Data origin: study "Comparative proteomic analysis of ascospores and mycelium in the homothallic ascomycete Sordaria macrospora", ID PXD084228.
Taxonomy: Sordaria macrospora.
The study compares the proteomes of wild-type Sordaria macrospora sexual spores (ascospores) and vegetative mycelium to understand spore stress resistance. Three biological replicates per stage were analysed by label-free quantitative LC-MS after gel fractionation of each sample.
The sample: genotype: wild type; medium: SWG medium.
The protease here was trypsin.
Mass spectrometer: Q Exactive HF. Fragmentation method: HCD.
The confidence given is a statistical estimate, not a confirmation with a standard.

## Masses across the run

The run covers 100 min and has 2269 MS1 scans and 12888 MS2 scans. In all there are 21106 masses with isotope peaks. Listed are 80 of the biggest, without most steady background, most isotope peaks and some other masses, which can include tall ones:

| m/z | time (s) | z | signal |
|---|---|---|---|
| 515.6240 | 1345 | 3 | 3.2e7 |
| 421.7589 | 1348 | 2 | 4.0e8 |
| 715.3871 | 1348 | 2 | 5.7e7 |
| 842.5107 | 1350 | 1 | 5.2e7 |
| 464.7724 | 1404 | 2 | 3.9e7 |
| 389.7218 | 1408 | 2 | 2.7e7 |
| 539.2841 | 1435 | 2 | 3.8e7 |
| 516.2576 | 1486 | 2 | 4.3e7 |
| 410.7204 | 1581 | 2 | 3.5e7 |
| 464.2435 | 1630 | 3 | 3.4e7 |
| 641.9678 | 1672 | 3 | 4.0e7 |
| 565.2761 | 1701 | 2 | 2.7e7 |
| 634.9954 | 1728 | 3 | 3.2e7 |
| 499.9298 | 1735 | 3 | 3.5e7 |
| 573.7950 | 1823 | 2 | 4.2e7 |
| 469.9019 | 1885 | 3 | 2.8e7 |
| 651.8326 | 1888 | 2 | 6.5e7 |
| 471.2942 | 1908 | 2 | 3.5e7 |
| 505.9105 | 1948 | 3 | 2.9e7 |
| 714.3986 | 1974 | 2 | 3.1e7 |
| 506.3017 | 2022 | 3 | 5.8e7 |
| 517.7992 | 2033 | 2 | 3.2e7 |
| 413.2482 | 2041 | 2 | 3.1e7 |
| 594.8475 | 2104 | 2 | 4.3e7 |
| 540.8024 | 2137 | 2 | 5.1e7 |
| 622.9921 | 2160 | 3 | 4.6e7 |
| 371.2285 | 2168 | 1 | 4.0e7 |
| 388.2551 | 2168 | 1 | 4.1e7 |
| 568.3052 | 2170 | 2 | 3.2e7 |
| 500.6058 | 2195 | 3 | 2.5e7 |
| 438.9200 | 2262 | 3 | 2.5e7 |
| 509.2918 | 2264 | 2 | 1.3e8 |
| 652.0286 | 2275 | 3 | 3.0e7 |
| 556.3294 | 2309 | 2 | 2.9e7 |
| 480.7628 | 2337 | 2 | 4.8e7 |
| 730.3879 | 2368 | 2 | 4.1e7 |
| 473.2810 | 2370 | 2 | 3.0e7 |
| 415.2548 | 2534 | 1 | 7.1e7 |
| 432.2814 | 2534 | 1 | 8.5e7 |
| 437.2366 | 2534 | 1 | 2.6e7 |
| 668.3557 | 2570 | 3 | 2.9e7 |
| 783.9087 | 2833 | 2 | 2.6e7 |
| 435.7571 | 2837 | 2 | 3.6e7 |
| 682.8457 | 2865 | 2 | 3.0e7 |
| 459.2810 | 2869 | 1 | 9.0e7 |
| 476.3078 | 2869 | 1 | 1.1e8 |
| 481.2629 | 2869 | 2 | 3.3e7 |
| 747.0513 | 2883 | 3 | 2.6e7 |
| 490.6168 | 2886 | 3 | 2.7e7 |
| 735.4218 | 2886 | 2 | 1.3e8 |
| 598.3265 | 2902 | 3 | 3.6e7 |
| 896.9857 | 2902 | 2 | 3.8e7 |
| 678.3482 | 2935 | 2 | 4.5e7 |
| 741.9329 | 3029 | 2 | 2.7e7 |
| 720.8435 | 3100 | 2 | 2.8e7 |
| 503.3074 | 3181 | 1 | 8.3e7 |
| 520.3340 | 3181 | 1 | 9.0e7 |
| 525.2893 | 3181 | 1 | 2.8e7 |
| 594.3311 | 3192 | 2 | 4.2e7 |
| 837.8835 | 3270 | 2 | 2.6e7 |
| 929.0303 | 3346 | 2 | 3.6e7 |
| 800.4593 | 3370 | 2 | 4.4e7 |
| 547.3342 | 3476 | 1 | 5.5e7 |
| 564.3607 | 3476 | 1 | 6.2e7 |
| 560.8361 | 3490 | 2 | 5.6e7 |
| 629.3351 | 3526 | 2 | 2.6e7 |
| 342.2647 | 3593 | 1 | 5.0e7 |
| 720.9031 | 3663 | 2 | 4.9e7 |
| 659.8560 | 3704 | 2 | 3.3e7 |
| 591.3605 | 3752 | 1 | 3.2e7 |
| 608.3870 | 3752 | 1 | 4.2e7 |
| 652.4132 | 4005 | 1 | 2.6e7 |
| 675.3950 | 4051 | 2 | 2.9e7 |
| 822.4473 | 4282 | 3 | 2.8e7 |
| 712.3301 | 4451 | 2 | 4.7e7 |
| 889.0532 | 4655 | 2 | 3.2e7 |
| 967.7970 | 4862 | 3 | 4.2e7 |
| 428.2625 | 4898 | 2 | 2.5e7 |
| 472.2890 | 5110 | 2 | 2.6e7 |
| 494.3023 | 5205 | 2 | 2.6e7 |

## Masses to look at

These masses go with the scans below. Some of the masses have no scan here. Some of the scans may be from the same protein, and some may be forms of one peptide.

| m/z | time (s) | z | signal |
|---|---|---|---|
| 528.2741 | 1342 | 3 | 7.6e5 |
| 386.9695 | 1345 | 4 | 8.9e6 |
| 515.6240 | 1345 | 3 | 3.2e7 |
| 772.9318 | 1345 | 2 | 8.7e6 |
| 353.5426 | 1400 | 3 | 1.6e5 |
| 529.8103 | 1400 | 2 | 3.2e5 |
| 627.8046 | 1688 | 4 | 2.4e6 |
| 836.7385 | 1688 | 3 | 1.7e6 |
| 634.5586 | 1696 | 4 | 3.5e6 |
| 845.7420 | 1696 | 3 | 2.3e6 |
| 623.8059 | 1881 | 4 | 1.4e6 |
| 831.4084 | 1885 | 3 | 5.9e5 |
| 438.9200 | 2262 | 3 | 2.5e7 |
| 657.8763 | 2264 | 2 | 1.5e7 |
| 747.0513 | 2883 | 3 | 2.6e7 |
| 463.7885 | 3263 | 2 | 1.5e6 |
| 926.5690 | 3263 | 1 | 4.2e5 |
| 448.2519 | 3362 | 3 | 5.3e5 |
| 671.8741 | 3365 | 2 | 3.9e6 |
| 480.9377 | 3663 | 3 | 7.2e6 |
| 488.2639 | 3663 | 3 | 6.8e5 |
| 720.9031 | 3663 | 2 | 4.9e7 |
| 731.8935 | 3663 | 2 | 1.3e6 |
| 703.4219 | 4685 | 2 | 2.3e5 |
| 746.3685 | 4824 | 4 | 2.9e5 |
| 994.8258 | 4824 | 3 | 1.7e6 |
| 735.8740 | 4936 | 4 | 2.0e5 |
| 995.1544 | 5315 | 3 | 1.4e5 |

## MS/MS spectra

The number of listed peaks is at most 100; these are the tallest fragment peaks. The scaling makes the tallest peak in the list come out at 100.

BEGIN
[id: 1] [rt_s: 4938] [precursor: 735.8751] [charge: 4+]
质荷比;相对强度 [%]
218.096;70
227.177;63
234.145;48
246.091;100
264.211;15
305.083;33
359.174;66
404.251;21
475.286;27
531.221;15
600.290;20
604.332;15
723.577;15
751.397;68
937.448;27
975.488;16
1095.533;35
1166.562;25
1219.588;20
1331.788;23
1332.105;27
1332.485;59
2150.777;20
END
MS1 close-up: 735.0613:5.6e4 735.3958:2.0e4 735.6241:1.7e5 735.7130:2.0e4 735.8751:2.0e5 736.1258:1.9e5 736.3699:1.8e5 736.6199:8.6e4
Putative IDs:
* NMITGTSQADC(cam)AILIIAAGTGEFEAGISK selected as M+1 (confidence 0.90)
Source protein: Elongation factor 1-alpha (TEF, Q09069)
Ion assignments: 246.091 b2, 218.096 a2, 751.397 y7, 359.174 b3, 227.177 IL internal, 234.145 y2, 1095.533 y11, 475.286 y5, 1166.562 y12, 404.251 y4, 1219.588 y13-H2O, 604.332 y6

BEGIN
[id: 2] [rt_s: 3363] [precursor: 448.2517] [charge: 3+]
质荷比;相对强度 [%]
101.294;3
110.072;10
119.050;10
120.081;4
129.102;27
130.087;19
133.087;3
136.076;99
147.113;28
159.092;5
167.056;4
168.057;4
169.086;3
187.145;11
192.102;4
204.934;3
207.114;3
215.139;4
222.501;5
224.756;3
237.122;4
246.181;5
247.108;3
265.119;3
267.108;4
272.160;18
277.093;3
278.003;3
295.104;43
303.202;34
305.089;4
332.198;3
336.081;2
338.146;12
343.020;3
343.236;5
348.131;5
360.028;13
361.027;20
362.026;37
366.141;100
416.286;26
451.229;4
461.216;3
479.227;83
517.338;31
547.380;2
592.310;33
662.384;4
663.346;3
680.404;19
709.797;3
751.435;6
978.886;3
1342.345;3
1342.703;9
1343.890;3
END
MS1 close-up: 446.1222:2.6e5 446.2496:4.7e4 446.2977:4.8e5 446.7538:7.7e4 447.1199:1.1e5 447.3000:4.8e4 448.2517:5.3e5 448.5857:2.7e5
Putative IDs:
* (fo)-EHALLAYTLGVK (confidence 0.90)
Source protein: Elongation factor 1-alpha (TEF, Q09069)
Ion assignments: 366.141 b3, 136.076 imm(Y), 479.227 b4, 295.104 b2, 303.202 y3, 592.310 b5, 517.338 y5, 147.113 y1, 129.102 y1-H2O, 416.286 y4, 130.087 y1-NH3, 680.404 y6, 272.160 TLG internal, 338.146 a3, 187.145 TL-CO internal, 110.072 imm(H), 751.435 y7, 246.181 y2, 348.131 b3-H2O, 215.139 TL internal, 267.108 a2, 237.122 YT-CO internal, 662.384 y6-H2O, 451.229 a4, 277.093 b2-H2O, 265.119 YT internal, 663.346 b6, 247.108 YT-H2O internal, 461.216 b4-H2O

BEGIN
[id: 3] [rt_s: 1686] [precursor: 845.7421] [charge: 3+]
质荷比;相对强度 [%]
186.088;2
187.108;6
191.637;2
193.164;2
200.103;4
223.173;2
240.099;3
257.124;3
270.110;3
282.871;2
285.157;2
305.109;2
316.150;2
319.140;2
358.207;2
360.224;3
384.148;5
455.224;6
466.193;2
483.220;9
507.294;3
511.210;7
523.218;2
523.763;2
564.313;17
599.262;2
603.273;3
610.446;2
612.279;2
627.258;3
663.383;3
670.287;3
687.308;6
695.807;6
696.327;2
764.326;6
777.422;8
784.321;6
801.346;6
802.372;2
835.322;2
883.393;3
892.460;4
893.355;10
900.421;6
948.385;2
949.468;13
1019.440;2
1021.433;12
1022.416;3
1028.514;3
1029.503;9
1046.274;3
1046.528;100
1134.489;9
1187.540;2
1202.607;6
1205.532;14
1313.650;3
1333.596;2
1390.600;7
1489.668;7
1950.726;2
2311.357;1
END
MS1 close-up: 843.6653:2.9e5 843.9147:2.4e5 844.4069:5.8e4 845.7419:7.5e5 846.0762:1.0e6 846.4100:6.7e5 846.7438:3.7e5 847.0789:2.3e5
Putative IDs: unidentified

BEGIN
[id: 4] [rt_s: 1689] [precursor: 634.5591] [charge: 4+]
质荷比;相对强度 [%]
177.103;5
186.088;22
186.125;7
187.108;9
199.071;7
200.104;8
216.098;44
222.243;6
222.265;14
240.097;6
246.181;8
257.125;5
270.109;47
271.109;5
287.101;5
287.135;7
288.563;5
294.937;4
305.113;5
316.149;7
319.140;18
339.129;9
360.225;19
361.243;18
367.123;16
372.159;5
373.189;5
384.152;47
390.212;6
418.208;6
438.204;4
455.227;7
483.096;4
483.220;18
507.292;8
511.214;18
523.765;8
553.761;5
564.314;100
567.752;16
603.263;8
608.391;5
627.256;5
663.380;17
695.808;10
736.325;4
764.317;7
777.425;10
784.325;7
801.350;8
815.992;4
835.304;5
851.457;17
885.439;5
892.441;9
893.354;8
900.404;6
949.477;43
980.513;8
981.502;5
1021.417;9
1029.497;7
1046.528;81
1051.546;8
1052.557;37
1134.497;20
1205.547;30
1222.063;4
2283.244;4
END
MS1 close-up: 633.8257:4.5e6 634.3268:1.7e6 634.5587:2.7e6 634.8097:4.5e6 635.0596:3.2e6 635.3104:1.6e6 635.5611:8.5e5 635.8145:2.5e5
Putative IDs: unassigned

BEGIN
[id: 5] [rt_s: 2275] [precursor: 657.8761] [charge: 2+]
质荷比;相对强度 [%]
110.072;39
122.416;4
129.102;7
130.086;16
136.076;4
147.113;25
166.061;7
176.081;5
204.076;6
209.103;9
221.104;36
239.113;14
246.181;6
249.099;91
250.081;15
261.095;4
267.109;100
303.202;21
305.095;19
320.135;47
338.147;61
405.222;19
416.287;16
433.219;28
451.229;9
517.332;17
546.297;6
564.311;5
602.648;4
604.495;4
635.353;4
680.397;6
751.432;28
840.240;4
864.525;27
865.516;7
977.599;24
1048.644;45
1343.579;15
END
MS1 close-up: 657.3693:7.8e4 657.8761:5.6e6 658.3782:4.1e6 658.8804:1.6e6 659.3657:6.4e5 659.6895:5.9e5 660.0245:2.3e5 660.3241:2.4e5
Compared with scan 2, this peptide measures about 28.00 Da lighter. Recurring here: that scan's y1, y2, y3, y4, y5, y6 and y7. Moved by the same mass: scan 2's b2 to 267.109, b3 to 338.147, b4 to 451.229, b5 to 564.311, b6 to 635.353.
Putative IDs:
* EHALLAYTLGVK (confidence 0.99)
Source protein: Elongation factor 1-alpha (TEF, Q09069)
Ion assignments: 267.109 b2, 249.099 b2-H2O, 338.147 b3, 320.135 b3-H2O, 1048.644 y10, 110.072 imm(H), 433.219 b4-H2O, 751.432 y7, 864.525 y8, 147.113 y1, 977.599 y9, 303.202 y3, 517.332 y5, 130.086 y1-NH3, 416.287 y4, 239.113 a2, 209.103 HA internal, 451.229 b4, 129.102 y1-H2O, 546.297 b5-H2O, 246.181 y2, 680.397 y6, 564.311 b5, 635.353 b6, 136.076 imm(Y)

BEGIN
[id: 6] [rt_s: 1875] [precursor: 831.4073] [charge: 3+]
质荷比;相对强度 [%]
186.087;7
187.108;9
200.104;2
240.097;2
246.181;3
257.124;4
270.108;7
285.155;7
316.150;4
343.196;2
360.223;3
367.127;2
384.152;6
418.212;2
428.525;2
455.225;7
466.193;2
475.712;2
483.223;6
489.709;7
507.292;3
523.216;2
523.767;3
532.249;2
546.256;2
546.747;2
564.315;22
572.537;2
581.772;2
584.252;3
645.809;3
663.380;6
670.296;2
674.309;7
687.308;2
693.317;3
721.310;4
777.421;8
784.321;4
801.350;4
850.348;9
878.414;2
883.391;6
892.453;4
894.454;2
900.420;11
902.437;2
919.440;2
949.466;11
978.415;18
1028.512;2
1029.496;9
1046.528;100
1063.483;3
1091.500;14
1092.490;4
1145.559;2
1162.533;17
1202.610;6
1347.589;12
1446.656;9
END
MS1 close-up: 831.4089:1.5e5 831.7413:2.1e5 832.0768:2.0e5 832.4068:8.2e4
Putative IDs:
* SVEMHHEQLAQGVPGDNVGFNVK (confidence 0.99)
Source protein: Elongation factor 1-alpha (TEF, Q09069)
Ion assignments: 1046.528 y10, 564.315 y5, 978.415 b8, 1162.533 b10, 1091.500 b9, 1347.589 b12, 949.466 y9, 850.348 b7, 1446.656 b13, 1029.496 y10-NH3, 187.108 b2, 777.421 y7, 186.087 QG internal, 674.309 b12^2+, 270.108 PGD internal, 489.709 b8^2+, 285.155 QGV internal, 384.152 PGDN internal, 663.380 y6, 483.223 PGDNV internal, 1202.610 y12, 316.150 b3, 257.124 AQG internal, 721.310 b6, 892.453 y8, 584.252 b5, 523.767 y10^2+, 507.292 y4, 645.809 b11^2+, 360.223 y3, 693.317 a6, 246.181 y2, 1028.512 y10-H2O, 581.772 b10^2+, 200.104 AQ internal, 546.256 b9^2+, 418.212 NVGF internal, 343.196 y3-NH3

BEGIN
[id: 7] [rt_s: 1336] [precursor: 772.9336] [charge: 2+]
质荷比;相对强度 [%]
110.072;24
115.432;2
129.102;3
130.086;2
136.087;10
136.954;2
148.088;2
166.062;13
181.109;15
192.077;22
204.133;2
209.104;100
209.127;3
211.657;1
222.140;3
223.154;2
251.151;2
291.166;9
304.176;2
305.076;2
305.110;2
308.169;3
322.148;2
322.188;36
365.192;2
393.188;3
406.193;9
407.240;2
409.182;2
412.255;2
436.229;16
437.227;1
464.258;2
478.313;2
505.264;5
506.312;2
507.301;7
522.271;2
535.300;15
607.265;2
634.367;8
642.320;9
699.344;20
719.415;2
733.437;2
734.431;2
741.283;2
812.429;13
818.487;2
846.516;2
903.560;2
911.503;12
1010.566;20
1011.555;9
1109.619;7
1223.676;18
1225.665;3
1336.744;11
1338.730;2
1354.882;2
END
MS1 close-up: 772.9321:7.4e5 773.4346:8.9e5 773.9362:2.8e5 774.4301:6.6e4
Putative IDs:
* AHINVVVIGHVDSGK (confidence 0.99)
Source protein: Elongation factor 1-alpha (TEF, Q09069)
Ion assignments: 209.104 b2, 322.188 b3, 110.072 imm(H), 1010.566 y10, 699.344 y7, 1223.676 y12, 436.229 b4, 535.300 b5, 181.109 a2, 812.429 y8, 911.503 y9, 1336.744 y13, 406.193 y4, 291.166 y3, 642.320 y6, 634.367 b6, 507.301 a5, 505.264 y5, 129.102 y1-H2O, 733.437 b7, 223.154 HI-CO internal, 365.192 HIN internal, 304.176 b3-H2O, 251.151 HI internal, 407.240 VIGH internal, 204.133 y2, 409.182 GHVD internal, 412.255 NVVV internal, 846.516 b8, 130.086 y1-NH3

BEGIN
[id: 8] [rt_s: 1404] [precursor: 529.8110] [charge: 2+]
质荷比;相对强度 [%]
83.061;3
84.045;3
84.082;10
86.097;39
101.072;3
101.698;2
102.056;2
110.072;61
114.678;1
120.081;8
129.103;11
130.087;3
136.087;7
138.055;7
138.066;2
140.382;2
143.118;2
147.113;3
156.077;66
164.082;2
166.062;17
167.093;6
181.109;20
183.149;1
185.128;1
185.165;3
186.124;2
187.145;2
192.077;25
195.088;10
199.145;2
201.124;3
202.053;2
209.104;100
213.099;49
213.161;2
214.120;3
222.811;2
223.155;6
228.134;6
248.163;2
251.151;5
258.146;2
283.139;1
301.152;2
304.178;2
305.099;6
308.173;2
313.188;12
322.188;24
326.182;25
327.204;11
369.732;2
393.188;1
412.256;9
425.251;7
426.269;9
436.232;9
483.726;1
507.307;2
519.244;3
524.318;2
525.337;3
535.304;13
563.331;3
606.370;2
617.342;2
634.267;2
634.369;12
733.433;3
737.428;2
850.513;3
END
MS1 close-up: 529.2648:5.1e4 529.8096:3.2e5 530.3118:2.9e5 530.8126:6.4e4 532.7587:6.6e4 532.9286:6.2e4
Compared with scan 7, the neutral mass is about 486.25 Da lighter. Shared peaks include scan 7's b2, b3, b4, b5, b6 and b7. Shifted by that mass: that scan's y6 to 156.077 (y1 here), y7 to 213.099 (y2 here), y8 to 326.182 (y3 here), y9 to 425.251 (y4 here), y10 to 524.318 (y5 here).
Putative IDs:
* AHINVVVIGH (confidence 0.99)
Source protein: Elongation factor 1-alpha (TEF, Q09069)
Ion assignments: 209.104 b2, 156.077 y1, 110.072 imm(H), 213.099 y2, 86.097 imm(L/I), 326.182 y3, 322.188 b3, 181.109 a2, 535.304 b5, 313.188 NVV internal, 634.369 b6, 327.204 INV internal, 195.088 y2-H2O, 426.269 INVV internal, 412.256 NVVV internal, 436.232 b4, 425.251 y4, 228.134 IN internal, 223.155 HI-CO internal, 251.151 HI internal, 214.120 NV internal, 733.433 b7, 850.513 y8, 185.165 VI-CO internal, 304.178 b3-H2O, 186.124 NV-CO internal, 213.161 VI internal, 507.307 a5, 524.318 y5, 606.370 a6, 138.066 y1-H2O, 737.428 y7, 617.342 b6-NH3, 199.145 VV internal, 308.173 y3-H2O

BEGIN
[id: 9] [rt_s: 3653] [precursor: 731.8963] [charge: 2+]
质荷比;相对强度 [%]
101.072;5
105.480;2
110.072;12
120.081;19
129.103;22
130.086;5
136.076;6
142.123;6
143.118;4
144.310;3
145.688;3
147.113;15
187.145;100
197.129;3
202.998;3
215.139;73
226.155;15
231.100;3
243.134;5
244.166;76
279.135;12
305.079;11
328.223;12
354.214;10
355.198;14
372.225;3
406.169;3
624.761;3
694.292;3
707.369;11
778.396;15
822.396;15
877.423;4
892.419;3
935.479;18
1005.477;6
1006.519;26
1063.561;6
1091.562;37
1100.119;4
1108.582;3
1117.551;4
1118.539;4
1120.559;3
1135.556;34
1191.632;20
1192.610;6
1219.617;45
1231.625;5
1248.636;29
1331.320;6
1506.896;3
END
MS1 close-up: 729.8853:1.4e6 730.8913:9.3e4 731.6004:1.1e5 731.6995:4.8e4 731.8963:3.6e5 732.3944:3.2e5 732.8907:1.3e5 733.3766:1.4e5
Putative IDs:
* TLLEAIDAIEQPK + a sodium ion in place of a proton (+21.982 Da) (site open) (confidence 0.90)
Source protein: Elongation factor 1-alpha (TEF, Q09069)
Ion assignments: 187.145 a2, 244.166 y2, 215.139 b2, 1219.617 b11, 1091.562 b10, 1135.556 y10, 1248.636 y11, 1006.519 y9, 129.103 y1-H2O, 935.479 y8, 226.155 y2-H2O, 147.113 y1, 822.396 y7, 355.198 y3-NH3, 328.223 b3, 707.369 y6, 354.214 y3-H2O, 1063.561 a10, 243.134 LE internal, 1231.625 y11-NH3, 130.086 y1-NH3, 101.072 imm(Q), 1118.539 y10-NH3, 1117.551 y10-H2O, 197.129 b2-H2O, 372.225 y3

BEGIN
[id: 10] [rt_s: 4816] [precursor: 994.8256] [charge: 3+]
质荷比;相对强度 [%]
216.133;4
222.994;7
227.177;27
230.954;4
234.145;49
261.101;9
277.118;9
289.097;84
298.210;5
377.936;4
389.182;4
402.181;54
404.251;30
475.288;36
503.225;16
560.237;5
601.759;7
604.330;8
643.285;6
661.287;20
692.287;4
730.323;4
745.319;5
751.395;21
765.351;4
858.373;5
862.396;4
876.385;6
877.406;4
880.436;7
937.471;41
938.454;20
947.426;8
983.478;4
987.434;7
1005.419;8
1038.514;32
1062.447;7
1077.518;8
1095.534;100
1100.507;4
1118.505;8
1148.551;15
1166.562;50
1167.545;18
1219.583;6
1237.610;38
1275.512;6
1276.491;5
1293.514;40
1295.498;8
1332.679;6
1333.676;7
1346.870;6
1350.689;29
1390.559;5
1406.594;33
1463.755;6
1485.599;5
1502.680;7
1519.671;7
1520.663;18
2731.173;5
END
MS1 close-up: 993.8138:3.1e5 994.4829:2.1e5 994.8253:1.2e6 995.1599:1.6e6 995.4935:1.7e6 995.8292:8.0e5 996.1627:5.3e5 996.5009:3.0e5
Putative IDs:
* (carb)-NMITGTSQADC(cam)AILIIAAGTGEFEAGISK (confidence 0.85)
* anything else (confidence 0.15)
Source protein: Elongation factor 1-alpha (TEF, Q09069)
Ion assignments: 1095.534 y11, 289.097 b2, 402.181 b3, 1166.562 y12, 234.145 y2, 937.471 y9, 1293.514 b12, 1237.610 y13, 475.288 y5, 1406.594 b13, 1038.514 y10, 404.251 y4, 1350.689 y14, 227.177 IL internal, 751.395 y7, 661.287 b6, 503.225 b4, 1148.551 y12-H2O, 261.101 a2, 277.118 EF internal, 1077.518 y11-H2O, 604.330 y6, 947.426 b9, 1062.447 b10, 880.436 y8, 1333.676 y14-NH3, 1502.680 b14-NH3, 1519.671 b14, 1332.679 y14-H2O, 876.385 b8, 1219.583 y13-H2O, 1463.755 y15, 643.285 b6-H2O, 1275.512 b12-H2O, 858.373 b8-H2O, 1276.491 b12-NH3, 298.210 AIL internal, 730.323 b7-H2O, 216.133 y2-H2O

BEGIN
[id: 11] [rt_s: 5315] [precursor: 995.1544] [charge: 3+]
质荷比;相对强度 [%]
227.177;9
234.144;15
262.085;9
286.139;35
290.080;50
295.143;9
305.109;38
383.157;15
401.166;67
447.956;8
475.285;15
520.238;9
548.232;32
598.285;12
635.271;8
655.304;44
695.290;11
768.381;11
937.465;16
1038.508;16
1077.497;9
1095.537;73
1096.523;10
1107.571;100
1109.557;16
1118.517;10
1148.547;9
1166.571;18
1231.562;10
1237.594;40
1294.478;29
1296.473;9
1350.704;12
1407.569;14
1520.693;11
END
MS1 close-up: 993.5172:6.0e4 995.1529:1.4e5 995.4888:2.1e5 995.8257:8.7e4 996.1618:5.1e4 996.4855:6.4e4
Putative IDs:
* (fo)-NM(ox)ITGTSQADC(cam)AILIIAAGTGEFEAGISK (confidence 0.35)
* anything else (confidence 0.65)
Source protein: Elongation factor 1-alpha (TEF, Q09069), if the peptide is right
Ion assignments: 1095.537 y11, 290.080 b2, 1237.594 y13, 1166.571 y12, 937.465 y9, 1038.508 y10, 1109.557 y22-NH3^2+, 234.144 y2, 475.285 y5, 1407.569 b13, 598.285 b6-CH4SO, 1350.704 y14, 1520.693 b14, 262.085 a2, 1148.547 y12-H2O

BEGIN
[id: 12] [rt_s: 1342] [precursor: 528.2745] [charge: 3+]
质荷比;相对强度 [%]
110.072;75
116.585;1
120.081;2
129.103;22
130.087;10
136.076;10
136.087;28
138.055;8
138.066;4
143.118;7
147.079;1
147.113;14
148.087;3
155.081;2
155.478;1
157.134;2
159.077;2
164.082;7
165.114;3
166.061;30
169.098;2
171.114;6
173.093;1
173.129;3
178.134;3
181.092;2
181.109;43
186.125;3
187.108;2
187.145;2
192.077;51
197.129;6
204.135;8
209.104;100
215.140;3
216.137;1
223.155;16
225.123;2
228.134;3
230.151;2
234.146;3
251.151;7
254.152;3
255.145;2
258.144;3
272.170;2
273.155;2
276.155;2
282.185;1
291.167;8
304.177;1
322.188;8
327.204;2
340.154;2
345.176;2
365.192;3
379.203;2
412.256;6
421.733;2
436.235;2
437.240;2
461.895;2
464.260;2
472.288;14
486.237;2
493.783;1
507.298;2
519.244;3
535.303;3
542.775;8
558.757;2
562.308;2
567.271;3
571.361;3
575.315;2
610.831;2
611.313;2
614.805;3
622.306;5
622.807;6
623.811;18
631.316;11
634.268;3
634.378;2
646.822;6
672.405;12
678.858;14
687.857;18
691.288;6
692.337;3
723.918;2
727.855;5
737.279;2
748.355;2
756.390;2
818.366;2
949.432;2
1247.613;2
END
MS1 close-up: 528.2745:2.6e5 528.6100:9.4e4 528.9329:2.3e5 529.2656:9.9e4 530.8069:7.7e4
Compared with scan 7, the neutral mass is about 37.95 Da heavier. Shared peaks include scan 7's b2, b3, b4, b5, b6, y2 and y3. Moved by the same mass: that scan's y9 to 949.432.
Putative IDs:
* AHINVVVIGHVDSGK with a calcium ion in place of two protons (+37.947 Da); the site is not settled (confidence 0.90)
Source protein: Elongation factor 1-alpha (TEF, Q09069)
Ion assignments: 209.104 b2, 110.072 imm(H), 181.109 a2, 129.103 y1-H2O, 687.857 y13^2+, 223.155 HI-CO internal, 678.858 y13-H2O^2+, 147.113 y1, 631.316 y12^2+, 130.087 y1-NH3, 204.135 y2, 322.188 b3, 291.167 y3, 143.118 IG-CO internal, 251.151 HI internal, 646.822 b12^2+, 412.256 NVVV internal, 622.807 y12-NH3^2+, 171.114 IG internal, 622.306 y12-H2O^2+, 186.125 y2-H2O, 365.192 HIN internal, 535.303 b5, 228.134 IN internal, 634.378 b6, 464.260 HINV internal, 187.108 y2-NH3, 756.390 y14^2+, 436.235 b4, 273.155 y3-H2O, 327.204 INV internal, 949.432 y9, 304.177 b3-H2O

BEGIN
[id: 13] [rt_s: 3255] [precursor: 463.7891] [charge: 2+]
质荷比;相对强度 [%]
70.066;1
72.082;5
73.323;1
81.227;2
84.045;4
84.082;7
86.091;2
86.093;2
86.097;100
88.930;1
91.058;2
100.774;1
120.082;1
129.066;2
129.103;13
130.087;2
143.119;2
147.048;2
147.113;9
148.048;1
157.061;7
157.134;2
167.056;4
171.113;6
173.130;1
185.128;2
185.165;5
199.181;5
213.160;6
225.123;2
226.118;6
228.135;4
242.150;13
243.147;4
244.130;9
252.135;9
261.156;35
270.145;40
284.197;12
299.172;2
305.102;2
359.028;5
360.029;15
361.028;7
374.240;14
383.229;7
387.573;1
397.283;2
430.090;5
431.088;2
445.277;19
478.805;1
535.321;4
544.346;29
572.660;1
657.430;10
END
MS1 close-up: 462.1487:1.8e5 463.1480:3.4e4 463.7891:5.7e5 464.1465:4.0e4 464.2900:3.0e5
Putative IDs:
* (fo)-QLIVAINK (confidence 0.90)
Source protein: Elongation factor 1-alpha (TEF, Q09069)
Ion assignments: 86.097 imm(L/I), 270.145 b2, 261.156 y2, 544.346 y5, 445.277 y4, 374.240 y3, 129.103 y1-H2O, 242.150 a2, 284.197 IVA internal, 657.430 y6, 147.113 y1, 244.130 y2-NH3, 252.135 b2-H2O, 84.082 imm(K-NH3), 157.061 b1, 383.229 b3, 213.160 IV internal, 171.113 VA internal, 185.165 IV-CO internal, 72.082 imm(V), 228.135 IN internal, 535.321 b5-H2O, 84.045 imm(Q-NH3), 243.147 y2-H2O, 157.134 AI-CO internal, 130.087 y1-NH3, 129.066 a1, 185.128 AI internal, 299.172 AIN internal, 143.119 VA-CO internal, 397.283 LIVA internal

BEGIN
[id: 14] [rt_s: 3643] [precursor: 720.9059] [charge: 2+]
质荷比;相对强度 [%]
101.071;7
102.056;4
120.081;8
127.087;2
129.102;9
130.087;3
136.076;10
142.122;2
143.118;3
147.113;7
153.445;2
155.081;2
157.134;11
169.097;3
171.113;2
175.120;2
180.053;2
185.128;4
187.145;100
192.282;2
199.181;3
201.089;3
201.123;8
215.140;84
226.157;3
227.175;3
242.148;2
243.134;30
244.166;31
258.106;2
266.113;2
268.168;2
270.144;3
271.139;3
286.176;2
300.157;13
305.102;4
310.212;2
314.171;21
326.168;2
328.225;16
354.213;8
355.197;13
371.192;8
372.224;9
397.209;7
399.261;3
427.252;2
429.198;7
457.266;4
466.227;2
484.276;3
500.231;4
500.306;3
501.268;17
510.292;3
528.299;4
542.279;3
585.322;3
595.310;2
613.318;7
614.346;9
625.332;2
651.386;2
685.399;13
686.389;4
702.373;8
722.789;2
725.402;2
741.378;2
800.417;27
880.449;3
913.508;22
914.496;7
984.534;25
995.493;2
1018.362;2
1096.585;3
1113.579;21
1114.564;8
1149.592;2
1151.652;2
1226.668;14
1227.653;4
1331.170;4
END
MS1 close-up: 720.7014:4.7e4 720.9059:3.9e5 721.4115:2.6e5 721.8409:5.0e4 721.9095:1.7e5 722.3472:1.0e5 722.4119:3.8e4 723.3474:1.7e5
Against scan 9, the neutral mass is about 21.98 Da lighter. Shared peaks include that scan's b2, b3, y1, y2 and y3. Shifted by that mass: that scan's y6 to 685.399, y7 to 800.417, y8 to 913.508, y9 to 984.534, y10 to 1113.579.
Putative IDs:
* TLLEAIDAIEQPK (confidence 0.99)
Source protein: Elongation factor 1-alpha (TEF, Q09069)
Ion assignments: 187.145 a2, 215.140 b2, 244.166 y2, 243.134 LE internal, 800.417 y7, 984.534 y9, 913.508 y8, 314.171 LEA internal, 1113.579 y10, 501.268 y4, 328.225 b3, 1226.668 y11, 355.197 y3-NH3, 685.399 y6, 300.157 AID internal, 157.134 AI-CO internal, 614.346 y5, 129.102 y1-H2O, 372.224 y3, 371.192 IEQ internal, 354.213 y3-H2O, 147.113 y1, 101.071 imm(Q), 429.198 EAID internal, 185.128 AI internal, 457.266 b4, 528.299 b5, 102.056 imm(E), 510.292 b5-H2O, 201.089 EA internal, 227.175 LL internal, 226.157 y2-H2O, 199.181 LL-CO internal, 130.087 y1-NH3, 500.306 a5, 310.212 b3-H2O

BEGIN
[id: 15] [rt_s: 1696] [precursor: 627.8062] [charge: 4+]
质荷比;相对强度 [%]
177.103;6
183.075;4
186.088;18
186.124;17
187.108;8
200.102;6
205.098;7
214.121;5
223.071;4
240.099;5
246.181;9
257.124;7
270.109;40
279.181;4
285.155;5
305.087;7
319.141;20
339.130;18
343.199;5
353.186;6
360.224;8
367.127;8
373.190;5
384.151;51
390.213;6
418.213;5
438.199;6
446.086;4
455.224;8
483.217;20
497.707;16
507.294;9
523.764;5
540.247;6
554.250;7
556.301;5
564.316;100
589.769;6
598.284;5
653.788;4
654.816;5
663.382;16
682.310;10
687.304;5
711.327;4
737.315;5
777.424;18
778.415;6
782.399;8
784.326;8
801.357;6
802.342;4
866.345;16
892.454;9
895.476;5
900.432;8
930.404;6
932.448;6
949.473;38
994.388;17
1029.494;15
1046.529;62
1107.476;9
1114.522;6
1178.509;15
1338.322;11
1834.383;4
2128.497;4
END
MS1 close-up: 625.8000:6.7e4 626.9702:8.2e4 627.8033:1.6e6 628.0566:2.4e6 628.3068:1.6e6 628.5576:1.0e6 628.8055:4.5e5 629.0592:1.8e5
Against scan 6, the neutral mass is about 16.00 Da heavier. Recurring here: scan 6's y4, y5, y6, y7, y8, y9, y10 and y10^2+. Shifted by that mass, divided by the ion's charge: that scan's b6 to 737.315, b7 to 866.345, b8 to 994.388, b8^2+ to 497.707, b9 to 1107.476.
Putative IDs:
* SVEM(ox)HHEQLAQGVPGDNVGFNVK (confidence 0.99)
Source protein: Elongation factor 1-alpha (TEF, Q09069)
Ion assignments: 564.316 y5, 1046.529 y10, 384.151 PGDN internal, 270.109 PGD internal, 949.473 y9, 319.141 GFN internal, 483.217 PGDNV internal, 186.088 QG internal, 777.424 y7, 186.124 NV-CO internal, 994.388 b8, 663.382 y6, 866.345 b7, 497.707 b8^2+, 1178.509 b10, 1029.494 y10-NH3, 682.310 b12^2+, 892.454 y8, 246.181 y2, 1107.476 b9, 507.294 y4, 187.108 b2, 360.224 y3, 257.124 AQG internal, 205.098 GF internal, 554.250 b9^2+, 930.404 b8-CH4SO, 589.769 b10^2+, 177.103 GF-CO internal, 200.102 AQ internal, 932.448 y9-NH3, 1114.522 b10-CH4SO, 523.764 y10^2+, 285.155 QGV internal, 737.315 b6, 343.199 y3-NH3, 214.121 NV internal, 653.788 b11^2+, 802.342 b7-CH4SO

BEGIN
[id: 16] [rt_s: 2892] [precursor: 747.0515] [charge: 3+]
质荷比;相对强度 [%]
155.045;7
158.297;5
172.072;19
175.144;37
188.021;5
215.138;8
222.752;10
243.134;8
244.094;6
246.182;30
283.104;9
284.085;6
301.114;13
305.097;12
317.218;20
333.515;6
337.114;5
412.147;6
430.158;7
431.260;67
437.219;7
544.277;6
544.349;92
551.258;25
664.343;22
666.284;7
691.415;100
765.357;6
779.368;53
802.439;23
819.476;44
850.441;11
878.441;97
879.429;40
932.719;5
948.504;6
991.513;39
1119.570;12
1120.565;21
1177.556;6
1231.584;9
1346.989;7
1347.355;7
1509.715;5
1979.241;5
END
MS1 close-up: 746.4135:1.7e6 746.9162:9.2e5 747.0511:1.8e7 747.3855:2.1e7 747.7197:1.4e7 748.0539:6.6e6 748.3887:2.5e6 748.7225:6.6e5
Putative IDs: unknown

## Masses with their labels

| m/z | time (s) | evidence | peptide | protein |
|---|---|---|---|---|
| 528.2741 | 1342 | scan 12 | AHINVVVIGHVDSGK and a calcium ion in place of two protons (+37.947 Da), position not fixed by the fragments | TEF |
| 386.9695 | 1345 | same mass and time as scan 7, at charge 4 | AHINVVVIGHVDSGK | TEF |
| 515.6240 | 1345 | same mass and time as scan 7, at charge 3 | AHINVVVIGHVDSGK | TEF |
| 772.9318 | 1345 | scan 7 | AHINVVVIGHVDSGK | TEF |
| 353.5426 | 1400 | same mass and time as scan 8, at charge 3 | AHINVVVIGH | TEF |
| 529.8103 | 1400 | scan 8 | AHINVVVIGH | TEF |
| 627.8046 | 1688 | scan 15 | SVEM(ox)HHEQLAQGVPGDNVGFNVK | TEF |
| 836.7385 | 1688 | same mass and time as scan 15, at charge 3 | SVEM(ox)HHEQLAQGVPGDNVGFNVK | TEF |
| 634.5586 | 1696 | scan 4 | unlabelled | - |
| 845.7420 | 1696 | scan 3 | unlabelled | - |
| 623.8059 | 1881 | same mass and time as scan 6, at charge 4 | SVEMHHEQLAQGVPGDNVGFNVK | TEF |
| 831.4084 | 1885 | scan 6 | SVEMHHEQLAQGVPGDNVGFNVK | TEF |
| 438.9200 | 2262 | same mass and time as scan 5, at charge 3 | EHALLAYTLGVK | TEF |
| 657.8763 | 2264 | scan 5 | EHALLAYTLGVK | TEF |
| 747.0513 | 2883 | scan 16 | unlabelled | - |
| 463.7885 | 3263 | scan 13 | (fo)-QLIVAINK | TEF |
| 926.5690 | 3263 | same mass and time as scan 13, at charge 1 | (fo)-QLIVAINK | TEF |
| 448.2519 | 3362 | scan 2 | (fo)-EHALLAYTLGVK | TEF |
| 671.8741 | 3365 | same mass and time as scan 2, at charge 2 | (fo)-EHALLAYTLGVK | TEF |
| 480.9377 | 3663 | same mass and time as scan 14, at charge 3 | TLLEAIDAIEQPK | TEF |
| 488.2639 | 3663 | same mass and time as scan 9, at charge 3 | TLLEAIDAIEQPK, carrying a sodium ion in place of a proton (+21.982 Da) at an undetermined site | TEF |
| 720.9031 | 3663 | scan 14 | TLLEAIDAIEQPK | TEF |
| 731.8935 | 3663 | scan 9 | TLLEAIDAIEQPK, carrying a sodium ion in place of a proton (+21.982 Da) at an undetermined site | TEF |
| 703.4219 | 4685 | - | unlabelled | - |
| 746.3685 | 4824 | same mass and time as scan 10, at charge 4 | (carb)-NMITGTSQADC(cam)AILIIAAGTGEFEAGISK | TEF |
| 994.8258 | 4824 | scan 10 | (carb)-NMITGTSQADC(cam)AILIIAAGTGEFEAGISK | TEF |
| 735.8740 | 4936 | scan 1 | NMITGTSQADC(cam)AILIIAAGTGEFEAGISK selected as M+1 | TEF |
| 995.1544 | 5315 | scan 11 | (fo)-NM(ox)ITGTSQADC(cam)AILIIAAGTGEFEAGISK (only a guess) | TEF, if the peptide is right |

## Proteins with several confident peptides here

- Scans 1, 2, 5, 6, 7, 8, 9, 10, 12, 13, 14 and 15: 7 peptides of Elongation factor 1-alpha (TEF, Q09069). These scans cover residues 7-21, 102-130, 136-155, 226-238 and 290-312 of its 460 residues. Scan 11 may belong here too.